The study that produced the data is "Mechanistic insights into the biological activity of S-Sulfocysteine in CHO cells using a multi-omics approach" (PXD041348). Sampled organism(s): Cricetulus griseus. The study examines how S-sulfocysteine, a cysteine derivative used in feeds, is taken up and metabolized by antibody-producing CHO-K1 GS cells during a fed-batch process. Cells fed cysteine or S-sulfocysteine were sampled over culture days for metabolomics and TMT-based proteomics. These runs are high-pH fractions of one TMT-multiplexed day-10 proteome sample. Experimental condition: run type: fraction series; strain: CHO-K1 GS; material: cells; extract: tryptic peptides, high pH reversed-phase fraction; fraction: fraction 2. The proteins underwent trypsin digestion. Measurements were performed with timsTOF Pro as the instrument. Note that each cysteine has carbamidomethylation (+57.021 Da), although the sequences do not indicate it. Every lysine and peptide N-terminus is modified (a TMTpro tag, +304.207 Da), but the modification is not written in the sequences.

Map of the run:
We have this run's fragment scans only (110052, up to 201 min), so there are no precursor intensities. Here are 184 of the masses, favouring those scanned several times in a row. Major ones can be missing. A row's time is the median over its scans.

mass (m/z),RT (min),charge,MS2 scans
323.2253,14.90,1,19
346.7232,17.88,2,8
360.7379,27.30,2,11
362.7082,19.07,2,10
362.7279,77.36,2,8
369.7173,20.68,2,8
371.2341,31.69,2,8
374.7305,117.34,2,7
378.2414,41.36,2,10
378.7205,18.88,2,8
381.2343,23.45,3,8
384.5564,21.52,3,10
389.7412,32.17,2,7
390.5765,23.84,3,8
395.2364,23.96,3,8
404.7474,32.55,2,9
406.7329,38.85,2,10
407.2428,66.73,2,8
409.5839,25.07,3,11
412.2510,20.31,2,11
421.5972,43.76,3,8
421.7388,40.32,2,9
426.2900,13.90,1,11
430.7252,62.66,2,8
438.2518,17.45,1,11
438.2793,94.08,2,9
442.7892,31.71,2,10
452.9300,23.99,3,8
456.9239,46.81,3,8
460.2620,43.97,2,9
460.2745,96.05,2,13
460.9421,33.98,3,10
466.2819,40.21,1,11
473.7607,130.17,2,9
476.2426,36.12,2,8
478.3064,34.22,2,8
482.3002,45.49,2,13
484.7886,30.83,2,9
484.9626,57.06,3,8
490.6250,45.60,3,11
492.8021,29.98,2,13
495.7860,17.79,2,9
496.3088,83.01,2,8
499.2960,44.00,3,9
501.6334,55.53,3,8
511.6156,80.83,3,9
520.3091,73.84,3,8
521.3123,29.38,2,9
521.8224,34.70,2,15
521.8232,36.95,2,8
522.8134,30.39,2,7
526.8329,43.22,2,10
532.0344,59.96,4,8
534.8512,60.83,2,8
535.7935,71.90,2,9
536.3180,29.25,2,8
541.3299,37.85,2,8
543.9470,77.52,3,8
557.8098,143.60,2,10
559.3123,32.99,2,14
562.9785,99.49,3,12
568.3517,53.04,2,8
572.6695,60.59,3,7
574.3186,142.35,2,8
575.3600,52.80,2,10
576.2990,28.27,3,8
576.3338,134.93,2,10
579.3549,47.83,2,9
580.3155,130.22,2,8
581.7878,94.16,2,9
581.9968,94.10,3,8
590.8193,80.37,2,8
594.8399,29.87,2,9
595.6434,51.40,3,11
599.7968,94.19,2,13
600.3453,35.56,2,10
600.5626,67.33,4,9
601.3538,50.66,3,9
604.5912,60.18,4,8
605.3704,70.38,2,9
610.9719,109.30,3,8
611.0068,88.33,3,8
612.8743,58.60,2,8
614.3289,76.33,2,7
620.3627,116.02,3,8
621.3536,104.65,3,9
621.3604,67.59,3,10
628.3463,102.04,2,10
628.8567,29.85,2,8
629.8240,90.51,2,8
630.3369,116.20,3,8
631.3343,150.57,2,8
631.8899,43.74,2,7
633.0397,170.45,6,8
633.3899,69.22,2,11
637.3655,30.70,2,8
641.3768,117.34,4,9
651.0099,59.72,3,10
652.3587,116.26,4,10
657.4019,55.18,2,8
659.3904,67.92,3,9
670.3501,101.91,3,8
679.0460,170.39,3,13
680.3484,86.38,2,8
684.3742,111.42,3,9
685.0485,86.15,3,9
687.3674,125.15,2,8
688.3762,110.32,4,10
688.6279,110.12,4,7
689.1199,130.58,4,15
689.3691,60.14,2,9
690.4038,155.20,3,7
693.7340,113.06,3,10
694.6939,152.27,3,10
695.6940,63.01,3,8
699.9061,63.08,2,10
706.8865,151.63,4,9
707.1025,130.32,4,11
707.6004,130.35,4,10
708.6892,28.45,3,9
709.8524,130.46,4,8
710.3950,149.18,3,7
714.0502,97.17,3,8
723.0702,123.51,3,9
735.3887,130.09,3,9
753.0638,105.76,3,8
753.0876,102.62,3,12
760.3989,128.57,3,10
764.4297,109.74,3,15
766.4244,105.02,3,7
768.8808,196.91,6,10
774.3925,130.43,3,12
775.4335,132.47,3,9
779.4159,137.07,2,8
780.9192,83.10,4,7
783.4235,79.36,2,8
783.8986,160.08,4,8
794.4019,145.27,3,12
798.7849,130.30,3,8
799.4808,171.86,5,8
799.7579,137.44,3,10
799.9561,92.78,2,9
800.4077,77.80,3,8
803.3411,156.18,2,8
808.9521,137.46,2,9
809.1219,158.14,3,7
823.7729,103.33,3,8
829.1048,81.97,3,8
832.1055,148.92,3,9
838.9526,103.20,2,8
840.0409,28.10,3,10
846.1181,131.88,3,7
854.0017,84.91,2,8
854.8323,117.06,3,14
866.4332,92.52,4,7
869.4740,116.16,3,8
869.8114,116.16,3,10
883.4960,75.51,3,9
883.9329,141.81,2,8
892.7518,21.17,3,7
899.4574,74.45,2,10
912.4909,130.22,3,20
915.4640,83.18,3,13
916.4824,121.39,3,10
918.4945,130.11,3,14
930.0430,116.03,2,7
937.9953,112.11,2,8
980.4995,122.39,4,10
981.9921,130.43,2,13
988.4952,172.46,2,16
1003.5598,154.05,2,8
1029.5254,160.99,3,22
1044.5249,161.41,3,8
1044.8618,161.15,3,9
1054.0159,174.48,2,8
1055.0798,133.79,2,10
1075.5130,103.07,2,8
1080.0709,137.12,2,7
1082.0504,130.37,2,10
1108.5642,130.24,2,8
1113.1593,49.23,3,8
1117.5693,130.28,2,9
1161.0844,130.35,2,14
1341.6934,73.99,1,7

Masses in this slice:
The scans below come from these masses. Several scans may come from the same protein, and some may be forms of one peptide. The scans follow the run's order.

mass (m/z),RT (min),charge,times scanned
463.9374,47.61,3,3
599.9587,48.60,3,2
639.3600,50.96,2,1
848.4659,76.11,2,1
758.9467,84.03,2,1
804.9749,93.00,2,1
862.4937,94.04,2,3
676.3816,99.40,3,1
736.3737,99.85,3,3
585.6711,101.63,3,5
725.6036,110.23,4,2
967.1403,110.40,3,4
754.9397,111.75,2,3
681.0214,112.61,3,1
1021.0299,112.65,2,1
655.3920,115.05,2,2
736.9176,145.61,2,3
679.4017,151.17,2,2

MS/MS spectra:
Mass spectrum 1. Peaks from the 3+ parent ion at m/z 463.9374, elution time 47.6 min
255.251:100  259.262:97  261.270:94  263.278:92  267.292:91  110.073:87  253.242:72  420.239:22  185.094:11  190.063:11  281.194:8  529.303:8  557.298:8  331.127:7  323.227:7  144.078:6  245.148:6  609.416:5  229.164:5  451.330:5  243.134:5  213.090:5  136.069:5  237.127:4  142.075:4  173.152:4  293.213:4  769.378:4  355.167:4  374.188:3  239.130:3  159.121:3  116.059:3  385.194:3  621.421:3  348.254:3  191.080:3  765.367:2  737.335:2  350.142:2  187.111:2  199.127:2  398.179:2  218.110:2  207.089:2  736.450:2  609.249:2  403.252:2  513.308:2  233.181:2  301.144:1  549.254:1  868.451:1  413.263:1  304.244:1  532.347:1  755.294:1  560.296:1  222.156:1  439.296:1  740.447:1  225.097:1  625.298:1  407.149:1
Candidate sequences:
- DHPDVAK (prob. 95%)
From: Kinesin light chain (Klc1, A0A9J7H2Q7)
Peak identities: 110.073 -> immonium H | 385.194 -> b4 2+ | 420.239 -> b1 | 529.303 -> a2 | 557.298 -> b2 | 621.421 -> y3 | 736.450 -> y4 | 769.378 -> b4 | 868.451 -> b5

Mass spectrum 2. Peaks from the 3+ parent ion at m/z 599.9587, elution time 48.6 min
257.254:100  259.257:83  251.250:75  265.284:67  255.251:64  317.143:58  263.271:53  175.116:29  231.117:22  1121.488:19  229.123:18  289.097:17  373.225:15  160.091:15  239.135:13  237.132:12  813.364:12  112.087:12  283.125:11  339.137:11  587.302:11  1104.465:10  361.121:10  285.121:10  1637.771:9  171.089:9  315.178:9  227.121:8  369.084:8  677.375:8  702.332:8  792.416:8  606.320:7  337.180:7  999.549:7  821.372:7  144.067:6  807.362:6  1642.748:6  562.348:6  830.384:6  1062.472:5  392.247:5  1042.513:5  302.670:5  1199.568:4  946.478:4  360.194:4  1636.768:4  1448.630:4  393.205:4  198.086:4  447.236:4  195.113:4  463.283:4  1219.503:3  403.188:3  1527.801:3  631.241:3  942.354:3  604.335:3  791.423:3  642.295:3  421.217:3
Candidate sequences:
- SAVDNCQDSWRR (prob. 90%)
From: 6-phosphogluconate dehydrogenase, decarboxylating (Pgd, A0A8C2LHM0)
Peak identities: 112.087 -> immonium R-NH3 | 175.116 -> y1 | 302.670 -> y4 2+ | 392.247 -> b1 | 463.283 -> b2 | 562.348 -> b3 | 587.302 -> y4-NH3 | 604.335 -> y4 | 677.375 -> b4 | 702.332 -> y5-NH3 | 791.423 -> b5 | 830.384 -> y6-NH3 | 1062.472 -> b7-NH3 | 1104.465 -> y8-NH3 | 1121.488 -> y8 | 1219.503 -> y9-NH3

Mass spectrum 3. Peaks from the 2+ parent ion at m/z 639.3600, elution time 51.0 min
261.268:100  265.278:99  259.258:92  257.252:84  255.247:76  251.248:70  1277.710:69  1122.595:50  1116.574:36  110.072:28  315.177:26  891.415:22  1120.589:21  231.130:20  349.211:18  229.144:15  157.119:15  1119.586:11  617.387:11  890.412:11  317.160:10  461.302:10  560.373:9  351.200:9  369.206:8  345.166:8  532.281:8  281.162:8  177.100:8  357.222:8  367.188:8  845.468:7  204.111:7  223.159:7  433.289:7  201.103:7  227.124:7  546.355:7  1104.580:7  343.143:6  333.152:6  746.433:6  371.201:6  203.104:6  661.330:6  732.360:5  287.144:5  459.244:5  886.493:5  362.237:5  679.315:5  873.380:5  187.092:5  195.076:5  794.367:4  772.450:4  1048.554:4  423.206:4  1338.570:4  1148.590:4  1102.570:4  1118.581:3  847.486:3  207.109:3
Candidate sequences:
- GALAETGAGAR (prob. 90%)
From: Small ribosomal subunit protein uS5m (Mrps5, G3H025)
Peak identities: 362.237 -> b1 | 532.281 -> y6 | 546.355 -> b3 | 617.387 -> b4 | 661.330 -> y7 | 732.360 -> y8 | 746.433 -> b5 | 847.486 -> b6 | 886.493 -> b7-H2O | 1277.710 -> p
Looks chimeric with: GVVPDNHPNCVSSAR (3+), giving 461.302 -> b2 | 560.373 -> b3 | 679.315 -> y6 | 772.450 -> b5 | 890.412 -> y8

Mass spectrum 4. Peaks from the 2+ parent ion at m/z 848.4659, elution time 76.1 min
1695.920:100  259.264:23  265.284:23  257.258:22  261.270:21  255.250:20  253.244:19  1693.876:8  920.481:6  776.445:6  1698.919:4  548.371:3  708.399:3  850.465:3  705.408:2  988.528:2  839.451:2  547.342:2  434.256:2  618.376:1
Candidate sequences:
- ELASAPDCPK (prob. 90%)
From: Phosphatidylinositol transfer protein beta isoform (Pitpnb, A0A8C2LMD0)
Peak identities: 434.256 -> b1 | 547.342 -> b2 | 548.371 -> y2 | 618.376 -> b3 | 705.408 -> b4 | 708.399 -> y3 | 776.445 -> b5 | 839.451 -> p-H2O 2+ | 920.481 -> y5 | 988.528 -> b7 | 1695.920 -> p

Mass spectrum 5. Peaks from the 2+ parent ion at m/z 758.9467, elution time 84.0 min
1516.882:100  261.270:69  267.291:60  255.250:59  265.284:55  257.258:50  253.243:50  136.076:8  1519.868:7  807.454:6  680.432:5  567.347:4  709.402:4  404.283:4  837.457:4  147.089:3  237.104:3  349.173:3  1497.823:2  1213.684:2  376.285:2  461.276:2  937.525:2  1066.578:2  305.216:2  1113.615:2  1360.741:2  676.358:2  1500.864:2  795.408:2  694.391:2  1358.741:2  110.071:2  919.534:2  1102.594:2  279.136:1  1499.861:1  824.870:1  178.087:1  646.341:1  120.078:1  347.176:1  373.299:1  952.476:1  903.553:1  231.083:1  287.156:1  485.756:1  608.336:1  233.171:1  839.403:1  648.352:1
Candidate sequences:
- VYIQEEK (prob. 90%)
From: Kinesin light chain (Klc1, A0A9J7H2Q7)
Peak identities: 136.076 -> immonium Y | 305.216 -> intact tag | 376.285 -> a1 | 404.283 -> b1 | 567.347 -> b2 | 680.432 -> b3 | 709.402 -> y3 | 837.457 -> y4 | 919.534 -> b5-H2O | 937.525 -> b5 | 1066.578 -> b6 | 1113.615 -> y6 | 1516.882 -> p

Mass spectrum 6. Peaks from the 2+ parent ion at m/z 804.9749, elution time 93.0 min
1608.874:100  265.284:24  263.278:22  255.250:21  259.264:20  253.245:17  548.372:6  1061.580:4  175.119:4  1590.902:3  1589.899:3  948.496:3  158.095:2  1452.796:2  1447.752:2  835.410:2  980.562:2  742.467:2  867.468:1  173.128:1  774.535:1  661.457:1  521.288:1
Candidate sequences:
- TDGQELLPK (prob. 85%)
From: 6-phosphogluconate dehydrogenase, decarboxylating (Pgd, A0A8C2LHM0)
Peak identities: 521.288 -> b2 | 548.372 -> y2 | 661.457 -> y3 | 774.535 -> y4 | 835.410 -> b5 | 948.496 -> b6 | 1061.580 -> b7

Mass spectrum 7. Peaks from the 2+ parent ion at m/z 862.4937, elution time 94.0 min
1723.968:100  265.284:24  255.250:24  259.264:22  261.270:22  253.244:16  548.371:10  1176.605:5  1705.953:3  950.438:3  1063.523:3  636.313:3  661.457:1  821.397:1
Against scan 6, the neutral mass is about 115.04 Da heavier. Shared peaks include scan 6's y2 and y3. Moved by the same mass: that scan's b2 to 636.313 (b3 here), b5 to 950.438 (b6 here), b6 to 1063.523 (b7 here), b7 to 1176.605 (b8 here).
Candidate sequences:
- DTDGQELLPK (prob. 90%)
From: 6-phosphogluconate dehydrogenase, decarboxylating (Pgd, A0A8C2LHM0)
Peak identities: 548.371 -> y2 | 636.313 -> b3 | 661.457 -> y3 | 821.397 -> b5 | 950.438 -> b6 | 1063.523 -> b7 | 1176.605 -> b8 | 1723.968 -> p

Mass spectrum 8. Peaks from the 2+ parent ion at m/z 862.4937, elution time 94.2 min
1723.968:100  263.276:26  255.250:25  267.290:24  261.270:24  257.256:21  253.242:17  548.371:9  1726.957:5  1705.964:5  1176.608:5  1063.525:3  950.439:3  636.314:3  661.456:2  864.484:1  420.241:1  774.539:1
The same precursor as scan 7 and at about the same time. Recurring here: that scan's b3, b6, b7, b8, y2 and y3.
Candidate sequences:
- DTDGQELLPK (prob. 90%)
From: 6-phosphogluconate dehydrogenase, decarboxylating (Pgd, A0A8C2LHM0)
Peak identities: 420.241 -> b1 | 548.371 -> y2 | 636.314 -> b3 | 661.456 -> y3 | 774.539 -> y4 | 950.439 -> b6 | 1063.525 -> b7 | 1176.608 -> b8 | 1723.968 -> p

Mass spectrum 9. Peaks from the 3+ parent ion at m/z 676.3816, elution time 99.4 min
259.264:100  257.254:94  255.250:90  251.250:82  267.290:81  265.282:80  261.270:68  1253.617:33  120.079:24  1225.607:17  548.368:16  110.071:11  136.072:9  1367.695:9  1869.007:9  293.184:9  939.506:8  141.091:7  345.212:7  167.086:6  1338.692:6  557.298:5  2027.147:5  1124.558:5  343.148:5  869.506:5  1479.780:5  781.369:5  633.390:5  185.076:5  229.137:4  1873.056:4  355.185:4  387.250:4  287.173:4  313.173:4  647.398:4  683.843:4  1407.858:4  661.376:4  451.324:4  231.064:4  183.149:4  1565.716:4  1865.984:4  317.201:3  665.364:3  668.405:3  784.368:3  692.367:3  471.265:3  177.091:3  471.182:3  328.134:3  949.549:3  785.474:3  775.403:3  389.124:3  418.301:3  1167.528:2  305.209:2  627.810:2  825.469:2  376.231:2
Against scan 7, this peptide measures about 303.15 Da heavier. Recurring here: that scan's y2. Shifted by that mass: scan 7's b5 to 1124.558 (b7 here), b8 to 1479.780 (b10 here).
Candidate sequences:
- FRDTDGQELLPK (prob. 90%)
From: 6-phosphogluconate dehydrogenase, decarboxylating (Pgd, A0A8C2LHM0)
Peak identities: 120.079 -> immonium F | 451.324 -> y1 | 548.368 -> y2 | 683.843 -> b9 2+ | 1124.558 -> b7 | 1225.607 -> a8 | 1253.617 -> b8 | 1479.780 -> b10 | 2027.147 -> p

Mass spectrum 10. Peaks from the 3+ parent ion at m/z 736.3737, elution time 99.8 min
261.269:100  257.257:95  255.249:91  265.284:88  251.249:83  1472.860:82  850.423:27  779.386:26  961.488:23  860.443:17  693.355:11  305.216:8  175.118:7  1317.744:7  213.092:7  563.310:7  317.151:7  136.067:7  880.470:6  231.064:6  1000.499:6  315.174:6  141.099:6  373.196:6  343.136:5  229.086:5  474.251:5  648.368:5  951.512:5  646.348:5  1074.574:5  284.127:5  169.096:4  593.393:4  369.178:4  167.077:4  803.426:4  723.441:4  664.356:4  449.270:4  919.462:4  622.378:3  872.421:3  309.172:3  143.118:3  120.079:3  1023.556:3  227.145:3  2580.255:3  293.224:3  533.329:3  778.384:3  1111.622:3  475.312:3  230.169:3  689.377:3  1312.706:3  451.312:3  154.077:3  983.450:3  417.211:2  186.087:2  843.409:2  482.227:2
Candidate sequences:
- GSNTDAPDALTGNCLLQR (prob. 99%)
From: Rabankyrin-5 (Ankfy1, A0A9J7GDE8)
Peak identities: 175.118 -> y1 | 305.216 -> intact tag | 449.270 -> b2 | 563.310 -> b3 | 646.348 -> b4-H2O | 664.356 -> b4 | 689.377 -> y5 | 779.386 -> b5 | 803.426 -> y6 | 843.409 -> y7-NH3 | 850.423 -> b6 | 860.443 -> y7 | 961.488 -> y8 | 1074.574 -> y9

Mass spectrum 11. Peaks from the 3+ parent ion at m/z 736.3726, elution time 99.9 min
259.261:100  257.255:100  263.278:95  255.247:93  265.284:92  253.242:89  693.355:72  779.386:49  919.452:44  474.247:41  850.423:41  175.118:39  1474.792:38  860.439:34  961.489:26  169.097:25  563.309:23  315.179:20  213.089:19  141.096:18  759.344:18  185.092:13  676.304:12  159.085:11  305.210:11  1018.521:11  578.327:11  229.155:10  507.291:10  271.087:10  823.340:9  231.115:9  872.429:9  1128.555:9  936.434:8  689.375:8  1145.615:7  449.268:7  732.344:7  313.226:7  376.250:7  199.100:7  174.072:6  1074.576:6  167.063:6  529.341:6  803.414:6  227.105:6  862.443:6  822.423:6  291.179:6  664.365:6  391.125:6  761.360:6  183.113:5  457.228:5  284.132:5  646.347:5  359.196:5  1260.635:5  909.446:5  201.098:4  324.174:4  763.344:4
The same precursor as scan 10 and at about the same time. The peaks in common include scan 10's b5, b6, y1, y5, y6, y7, y8 and y9.
Candidate sequences:
- GSNTDAPDALTGNCLLQR (prob. 99%)
From: Rabankyrin-5 (Ankfy1, A0A9J7GDE8)
Peak identities: 175.118 -> y1 | 449.268 -> b2 | 529.341 -> y4 | 563.309 -> b3 | 646.347 -> b4-H2O | 664.365 -> b4 | 689.375 -> y5 | 779.386 -> b5 | 803.414 -> y6 | 822.423 -> a6 | 850.423 -> b6 | 860.439 -> y7 | 961.489 -> y8 | 1074.576 -> y9 | 1145.615 -> y10 | 1260.635 -> y11
Looks chimeric with: AMADPEVQQIM[Oxidation]SDPAMR (3+), giving 474.247 -> y4 | 507.291 -> b2 | 578.327 -> b3 | 676.304 -> y6 | 693.355 -> b4 | 823.340 -> y7 | 919.452 -> b6 | 1018.521 -> b7

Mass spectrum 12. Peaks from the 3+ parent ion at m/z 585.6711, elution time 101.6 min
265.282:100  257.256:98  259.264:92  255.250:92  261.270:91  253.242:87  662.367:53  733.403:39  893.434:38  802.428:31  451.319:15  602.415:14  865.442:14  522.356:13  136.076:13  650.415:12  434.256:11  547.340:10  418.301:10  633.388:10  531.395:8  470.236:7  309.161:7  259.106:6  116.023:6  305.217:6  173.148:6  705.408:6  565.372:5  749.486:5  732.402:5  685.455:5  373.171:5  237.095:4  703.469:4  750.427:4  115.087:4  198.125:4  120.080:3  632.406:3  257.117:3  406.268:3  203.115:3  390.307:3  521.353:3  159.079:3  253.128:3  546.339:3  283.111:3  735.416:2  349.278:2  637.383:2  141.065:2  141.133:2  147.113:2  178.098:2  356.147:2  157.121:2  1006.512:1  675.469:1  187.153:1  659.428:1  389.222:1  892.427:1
Candidate sequences:
- EIDACIVQAK (prob. 99%)
From: Receptor expression-enhancing protein (Reep4, G3GUX6)
Peak identities: 434.256 -> b1 | 451.319 -> y1 | 522.356 -> y2 | 547.340 -> b2 | 632.406 -> y3-H2O | 633.388 -> y3-NH3 | 650.415 -> y3 | 662.367 -> b3 | 705.408 -> a4 | 733.403 -> b4 | 749.486 -> y4 | 865.442 -> a5 | 893.434 -> b5 | 1006.512 -> b6

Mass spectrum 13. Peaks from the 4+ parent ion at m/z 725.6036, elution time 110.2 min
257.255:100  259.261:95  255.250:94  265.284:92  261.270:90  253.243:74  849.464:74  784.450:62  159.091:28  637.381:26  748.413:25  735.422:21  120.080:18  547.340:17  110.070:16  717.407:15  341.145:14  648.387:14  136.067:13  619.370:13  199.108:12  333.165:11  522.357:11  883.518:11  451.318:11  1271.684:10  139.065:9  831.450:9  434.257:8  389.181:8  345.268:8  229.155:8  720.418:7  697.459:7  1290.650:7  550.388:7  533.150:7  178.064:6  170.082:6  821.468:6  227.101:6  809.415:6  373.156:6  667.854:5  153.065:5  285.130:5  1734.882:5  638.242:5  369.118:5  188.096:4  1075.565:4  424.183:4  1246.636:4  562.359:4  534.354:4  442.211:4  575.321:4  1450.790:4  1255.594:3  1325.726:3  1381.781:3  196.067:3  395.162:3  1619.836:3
Candidate sequences:
- VGTGEPCCDWVGEEGAGHFVK (prob. 90%)
From: 6-phosphogluconate dehydrogenase, decarboxylating (Pgd, A0A8C2LHM0)
Peak identities: 110.070 -> immonium H | 120.080 -> immonium F | 159.091 -> immonium W | 451.318 -> y1 | 534.354 -> a3 | 550.388 -> y2 | 562.359 -> b3 | 619.370 -> b4 | 667.854 -> y10 2+ | 697.459 -> y3 | 720.418 -> a5 | 748.413 -> b5 | 1619.836 -> y12 | 1734.882 -> y13

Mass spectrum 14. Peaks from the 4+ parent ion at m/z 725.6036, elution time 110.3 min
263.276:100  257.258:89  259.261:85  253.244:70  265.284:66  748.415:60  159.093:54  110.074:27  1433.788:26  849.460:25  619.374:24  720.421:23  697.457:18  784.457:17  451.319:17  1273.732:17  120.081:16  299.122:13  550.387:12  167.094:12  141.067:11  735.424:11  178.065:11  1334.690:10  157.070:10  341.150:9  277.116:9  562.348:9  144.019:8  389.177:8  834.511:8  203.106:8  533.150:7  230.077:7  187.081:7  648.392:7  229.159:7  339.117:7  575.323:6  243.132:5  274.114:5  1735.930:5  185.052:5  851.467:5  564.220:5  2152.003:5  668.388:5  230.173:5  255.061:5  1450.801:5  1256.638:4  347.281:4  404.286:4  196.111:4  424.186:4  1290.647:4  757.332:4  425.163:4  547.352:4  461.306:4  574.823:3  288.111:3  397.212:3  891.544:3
The same precursor as scan 13 and at about the same time. The peaks in common include that scan's b3, b4, b5, y1, y2 and y3.
Candidate sequences:
- VGTGEPCCDWVGEEGAGHFVK (prob. 99%)
From: 6-phosphogluconate dehydrogenase, decarboxylating (Pgd, A0A8C2LHM0)
Peak identities: 110.074 -> immonium H | 120.081 -> immonium F | 159.093 -> immonium W | 404.286 -> b1 | 451.319 -> y1 | 461.306 -> b2 | 533.150 -> internal-PCCD | 550.387 -> y2 | 562.348 -> b3 | 574.823 -> y8 2+ | 619.374 -> b4 | 697.457 -> y3 | 720.421 -> a5 | 748.415 -> b5 | 834.511 -> y4 | 891.544 -> y5 | 1334.690 -> y10 | 1433.788 -> y11 | 2152.003 -> y16

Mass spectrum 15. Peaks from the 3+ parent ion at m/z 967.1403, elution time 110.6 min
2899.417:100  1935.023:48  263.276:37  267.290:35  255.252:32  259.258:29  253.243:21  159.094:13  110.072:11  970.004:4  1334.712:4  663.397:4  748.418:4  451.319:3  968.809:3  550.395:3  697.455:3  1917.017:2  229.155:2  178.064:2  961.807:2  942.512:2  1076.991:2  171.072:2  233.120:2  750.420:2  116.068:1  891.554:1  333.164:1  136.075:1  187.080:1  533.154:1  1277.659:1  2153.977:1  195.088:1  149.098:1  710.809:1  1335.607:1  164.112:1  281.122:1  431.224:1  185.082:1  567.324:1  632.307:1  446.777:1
The same neutral mass as scan 13, at another charge and at about the same time. Recurring here: that scan's b5, y1, y2 and y3.
Candidate sequences:
- VGTGEPCCDWVGEEGAGHFVK (prob. 90%)
From: 6-phosphogluconate dehydrogenase, decarboxylating (Pgd, A0A8C2LHM0)
Peak identities: 110.072 -> immonium H | 159.094 -> immonium W | 451.319 -> y1 | 550.395 -> y2 | 697.455 -> y3 | 748.418 -> b5 | 891.554 -> y5 | 1277.659 -> y9 | 1334.712 -> y10 | 2899.417 -> p

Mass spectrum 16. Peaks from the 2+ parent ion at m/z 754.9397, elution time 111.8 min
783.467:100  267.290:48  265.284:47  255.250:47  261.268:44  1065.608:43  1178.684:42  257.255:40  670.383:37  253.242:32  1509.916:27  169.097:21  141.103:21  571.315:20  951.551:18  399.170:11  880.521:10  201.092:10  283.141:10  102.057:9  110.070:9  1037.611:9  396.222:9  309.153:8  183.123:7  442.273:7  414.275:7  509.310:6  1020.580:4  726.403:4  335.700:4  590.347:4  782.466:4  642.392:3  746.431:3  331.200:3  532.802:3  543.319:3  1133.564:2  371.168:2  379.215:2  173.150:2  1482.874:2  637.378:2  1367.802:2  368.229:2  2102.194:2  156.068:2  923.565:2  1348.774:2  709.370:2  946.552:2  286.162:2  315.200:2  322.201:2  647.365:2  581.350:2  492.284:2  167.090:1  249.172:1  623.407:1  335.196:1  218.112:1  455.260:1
Candidate sequences:
- HEVLPANLIQA (prob. 99%)
From: 6-phosphogluconate dehydrogenase, decarboxylating (Pgd, A0A8C2LHM0)
Peak identities: 110.070 -> immonium H | 141.103 -> internal-PA-CO | 169.097 -> internal-PA | 218.112 -> y2 | 283.141 -> internal-PAN | 331.200 -> y3 | 396.222 -> internal-LPAN | 414.275 -> a1 | 442.273 -> b1 | 509.310 -> internal-PANLI | 543.319 -> a2 | 571.315 -> b2 | 637.378 -> b9-H2O 2+ | 642.392 -> a3 | 670.383 -> b3 | 746.431 -> p-NH3 2+ | 783.467 -> b4 | 880.521 -> b5 | 923.565 -> a6 | 951.551 -> b6 | 1037.611 -> a7 | 1065.608 -> b7 | 1178.684 -> b8

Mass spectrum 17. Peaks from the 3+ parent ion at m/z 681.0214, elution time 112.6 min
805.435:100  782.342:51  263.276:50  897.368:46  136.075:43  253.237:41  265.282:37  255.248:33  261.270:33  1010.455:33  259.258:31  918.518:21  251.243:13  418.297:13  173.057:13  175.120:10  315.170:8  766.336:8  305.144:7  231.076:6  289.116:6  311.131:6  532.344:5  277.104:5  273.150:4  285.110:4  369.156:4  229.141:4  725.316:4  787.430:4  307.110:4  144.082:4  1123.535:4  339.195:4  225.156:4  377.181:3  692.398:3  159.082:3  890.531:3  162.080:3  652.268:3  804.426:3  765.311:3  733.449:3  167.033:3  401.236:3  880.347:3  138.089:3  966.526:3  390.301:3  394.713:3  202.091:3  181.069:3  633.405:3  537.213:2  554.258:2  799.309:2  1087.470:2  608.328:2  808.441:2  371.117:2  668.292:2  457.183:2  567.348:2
Candidate sequences:
- LNTGDIIIDGGNSEYR (prob. 99%)
From: 6-phosphogluconate dehydrogenase, decarboxylating (Pgd, A0A8C2LHM0)
Peak identities: 136.075 -> immonium Y | 173.057 -> internal-GD | 175.120 -> y1 | 390.301 -> a1 | 418.297 -> b1 | 532.344 -> b2 | 554.258 -> y4 | 668.292 -> y5 | 725.316 -> y6 | 765.311 -> y7-NH3 | 782.342 -> y7 | 787.430 -> b5-H2O | 805.435 -> b5 | 880.347 -> y8-NH3 | 890.531 -> a6 | 897.368 -> y8 | 918.518 -> b6 | 1010.455 -> y9 | 1123.535 -> y10

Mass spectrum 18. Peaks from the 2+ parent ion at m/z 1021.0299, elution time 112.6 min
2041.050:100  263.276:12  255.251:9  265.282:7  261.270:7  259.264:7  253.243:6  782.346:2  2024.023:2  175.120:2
Candidate sequences:
- LNTGDIIIDGGNSEYR (prob. 60%)
From: 6-phosphogluconate dehydrogenase, decarboxylating (Pgd, A0A8C2LHM0), if the peptide is right
Peak identities: 175.120 -> y1 | 782.346 -> y7 | 2041.050 -> p

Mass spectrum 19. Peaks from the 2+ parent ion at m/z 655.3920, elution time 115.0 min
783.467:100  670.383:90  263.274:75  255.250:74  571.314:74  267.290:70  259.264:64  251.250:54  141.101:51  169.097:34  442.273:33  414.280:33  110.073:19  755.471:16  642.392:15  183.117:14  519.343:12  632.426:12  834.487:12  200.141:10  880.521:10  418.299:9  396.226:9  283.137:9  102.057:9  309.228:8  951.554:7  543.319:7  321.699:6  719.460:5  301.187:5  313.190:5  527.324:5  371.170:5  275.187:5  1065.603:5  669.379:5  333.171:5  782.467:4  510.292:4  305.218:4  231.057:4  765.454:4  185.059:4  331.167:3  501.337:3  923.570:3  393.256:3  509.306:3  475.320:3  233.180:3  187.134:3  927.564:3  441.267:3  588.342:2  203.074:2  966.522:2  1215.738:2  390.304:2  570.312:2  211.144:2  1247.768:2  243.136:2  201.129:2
Compared with scan 16, the neutral mass is about 199.10 Da lighter. The peaks in common include scan 16's b1, b2, b3, b4, b5, b6 and b7.
Candidate sequences:
- HEVLPANLI (prob. 99%)
From: 6-phosphogluconate dehydrogenase, decarboxylating (Pgd, A0A8C2LHM0)
Peak identities: 110.073 -> immonium H | 396.226 -> internal-LPAN | 414.280 -> a1 | 442.273 -> b1 | 510.292 -> y5-NH3 | 527.324 -> y5 | 543.319 -> a2 | 571.314 -> b2 | 642.392 -> a3 | 670.383 -> b3 | 755.471 -> a4 | 765.454 -> b4-H2O | 783.467 -> b4 | 880.521 -> b5 | 951.554 -> b6 | 1065.603 -> b7

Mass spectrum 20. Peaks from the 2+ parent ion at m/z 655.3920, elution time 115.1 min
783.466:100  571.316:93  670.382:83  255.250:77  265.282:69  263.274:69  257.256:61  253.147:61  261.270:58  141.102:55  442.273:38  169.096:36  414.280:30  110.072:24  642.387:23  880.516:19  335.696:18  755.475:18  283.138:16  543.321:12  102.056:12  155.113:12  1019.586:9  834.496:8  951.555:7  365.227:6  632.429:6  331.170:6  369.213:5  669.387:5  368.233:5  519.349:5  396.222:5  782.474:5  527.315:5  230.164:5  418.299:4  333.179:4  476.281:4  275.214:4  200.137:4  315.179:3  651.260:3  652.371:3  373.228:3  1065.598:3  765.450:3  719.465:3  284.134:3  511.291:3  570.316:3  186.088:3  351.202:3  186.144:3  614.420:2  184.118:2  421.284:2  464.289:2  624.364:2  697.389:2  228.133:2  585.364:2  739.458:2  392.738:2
Same precursor as scan 19 and at about the same time. Recurring here: scan 19's b1, b2, b3, b4, b5, b6, b7 and y5.
Candidate sequences:
- HEVLPANLI (prob. 99%)
From: 6-phosphogluconate dehydrogenase, decarboxylating (Pgd, A0A8C2LHM0)
Peak identities: 102.056 -> immonium E | 110.072 -> immonium H | 283.138 -> internal-PAN | 396.222 -> internal-LPAN | 414.280 -> a1 | 442.273 -> b1 | 476.281 -> b6 2+ | 527.315 -> y5 | 543.321 -> a2 | 571.316 -> b2 | 642.387 -> a3 | 652.371 -> b3-H2O | 670.382 -> b3 | 755.475 -> a4 | 765.450 -> b4-H2O | 783.466 -> b4 | 880.516 -> b5 | 951.555 -> b6 | 1065.598 -> b7

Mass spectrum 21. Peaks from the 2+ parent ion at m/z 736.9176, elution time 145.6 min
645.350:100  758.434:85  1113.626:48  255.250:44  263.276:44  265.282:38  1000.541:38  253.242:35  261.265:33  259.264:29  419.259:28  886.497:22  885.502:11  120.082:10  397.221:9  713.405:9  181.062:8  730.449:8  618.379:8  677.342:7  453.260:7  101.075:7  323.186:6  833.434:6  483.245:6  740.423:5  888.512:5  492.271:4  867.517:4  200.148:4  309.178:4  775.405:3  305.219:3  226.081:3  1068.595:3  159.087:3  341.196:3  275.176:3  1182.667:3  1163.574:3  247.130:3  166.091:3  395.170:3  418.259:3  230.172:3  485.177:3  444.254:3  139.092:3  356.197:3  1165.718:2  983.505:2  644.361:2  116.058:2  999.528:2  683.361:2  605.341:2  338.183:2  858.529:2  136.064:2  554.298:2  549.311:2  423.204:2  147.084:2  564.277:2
Candidate sequences:
- NPELQNLLLD (prob. 99%)
From: 6-phosphogluconate dehydrogenase, decarboxylating (Pgd, A0A8C2LHM0)
Peak identities: 247.130 -> y2 | 419.259 -> b1 | 645.350 -> b3 | 730.449 -> a4 | 740.423 -> b4-H2O | 758.434 -> b4 | 886.497 -> b5 | 1000.541 -> b6 | 1113.626 -> b7

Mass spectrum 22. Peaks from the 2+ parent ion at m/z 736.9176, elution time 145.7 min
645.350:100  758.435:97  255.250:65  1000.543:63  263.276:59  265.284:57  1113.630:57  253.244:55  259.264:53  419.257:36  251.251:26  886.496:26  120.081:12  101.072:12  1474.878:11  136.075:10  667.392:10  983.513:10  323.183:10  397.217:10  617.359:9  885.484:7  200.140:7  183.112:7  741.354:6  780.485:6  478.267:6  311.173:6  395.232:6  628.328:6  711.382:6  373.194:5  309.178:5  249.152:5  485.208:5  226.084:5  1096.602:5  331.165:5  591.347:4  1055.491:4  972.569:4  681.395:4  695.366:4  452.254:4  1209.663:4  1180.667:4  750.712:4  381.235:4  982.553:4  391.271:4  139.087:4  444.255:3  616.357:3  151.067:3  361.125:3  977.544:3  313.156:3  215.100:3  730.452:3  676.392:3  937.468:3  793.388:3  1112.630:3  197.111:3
Same precursor as scan 21 and at about the same time. Recurring here: scan 21's b1, b3, b4, b5, b6 and b7.
Candidate sequences:
- NPELQNLLLD (prob. 98%)
From: 6-phosphogluconate dehydrogenase, decarboxylating (Pgd, A0A8C2LHM0)
Peak identities: 101.072 -> immonium Q | 419.257 -> b1 | 617.359 -> a3 | 628.328 -> b3-NH3 | 645.350 -> b3 | 758.435 -> b4 | 886.496 -> b5 | 983.513 -> b6-NH3 | 1000.543 -> b6 | 1096.602 -> b7-NH3 | 1113.630 -> b7 | 1209.663 -> b8-NH3

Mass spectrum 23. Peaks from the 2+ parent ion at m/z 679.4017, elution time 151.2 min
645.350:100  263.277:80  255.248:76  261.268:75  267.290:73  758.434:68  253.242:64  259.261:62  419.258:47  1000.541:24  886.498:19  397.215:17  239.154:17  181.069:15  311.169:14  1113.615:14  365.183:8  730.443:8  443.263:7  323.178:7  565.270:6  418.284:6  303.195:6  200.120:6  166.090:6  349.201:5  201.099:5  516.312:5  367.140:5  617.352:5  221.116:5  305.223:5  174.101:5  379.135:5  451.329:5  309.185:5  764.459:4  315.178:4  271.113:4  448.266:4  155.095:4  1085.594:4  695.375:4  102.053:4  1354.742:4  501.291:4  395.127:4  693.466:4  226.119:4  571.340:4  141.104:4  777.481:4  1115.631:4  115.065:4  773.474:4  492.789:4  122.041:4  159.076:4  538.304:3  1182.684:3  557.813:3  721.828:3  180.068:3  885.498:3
Against scan 21, this peptide measures about 115.03 Da lighter. The peaks in common include scan 21's b1, b3, b4, b5, b6 and b7.
Candidate sequences:
- NPELQNLLL (prob. 98%)
From: 6-phosphogluconate dehydrogenase, decarboxylating (Pgd, A0A8C2LHM0)
Peak identities: 419.258 -> b1 | 516.312 -> b2 | 617.352 -> a3 | 645.350 -> b3 | 695.375 -> internal-PELQNL | 730.443 -> a4 | 758.434 -> b4 | 886.498 -> b5 | 1000.541 -> b6 | 1113.615 -> b7

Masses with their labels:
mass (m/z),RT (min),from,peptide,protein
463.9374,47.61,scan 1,DHPDVAK,Klc1
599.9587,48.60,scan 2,SAVDNCQDSWRR,Pgd
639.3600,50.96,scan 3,GALAETGAGAR,Mrps5
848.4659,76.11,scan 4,ELASAPDCPK,Pitpnb
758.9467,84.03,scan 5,VYIQEEK,Klc1
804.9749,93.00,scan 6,TDGQELLPK,Pgd
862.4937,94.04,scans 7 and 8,DTDGQELLPK,Pgd
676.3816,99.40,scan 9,FRDTDGQELLPK,Pgd
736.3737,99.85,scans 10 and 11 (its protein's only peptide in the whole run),GSNTDAPDALTGNCLLQR,Ankfy1 (rests on one peptide)
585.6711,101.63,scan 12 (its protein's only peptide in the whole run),EIDACIVQAK,Reep4 (rests on one peptide)
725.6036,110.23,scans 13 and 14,VGTGEPCCDWVGEEGAGHFVK,Pgd
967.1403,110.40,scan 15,VGTGEPCCDWVGEEGAGHFVK,Pgd
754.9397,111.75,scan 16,HEVLPANLIQA,Pgd
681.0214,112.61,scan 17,LNTGDIIIDGGNSEYR,Pgd
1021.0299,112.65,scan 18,LNTGDIIIDGGNSEYR (uncertain),"Pgd, if the peptide is right"
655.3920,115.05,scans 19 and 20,HEVLPANLI,Pgd
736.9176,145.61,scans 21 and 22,NPELQNLLLD,Pgd
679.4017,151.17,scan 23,NPELQNLLL,Pgd

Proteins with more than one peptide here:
- Scans 1 and 5: 2 peptides of Kinesin light chain (Klc1, A0A9J7H2Q7). These scans cover residues 45-51 and 410-416 of its 692 residues.
- Scans 2, 6, 7, 8, 9, 13, 14, 15, 16, 17, 19, 20, 21, 22 and 23: 10 peptides of 6-phosphogluconate dehydrogenase, decarboxylating (Pgd, A0A8C2LHM0). These scans cover residues 92-107, 164-184, 242-253, 383-392, 397-408 and 435-445 of its 483 residues. Scan 18 may belong here too.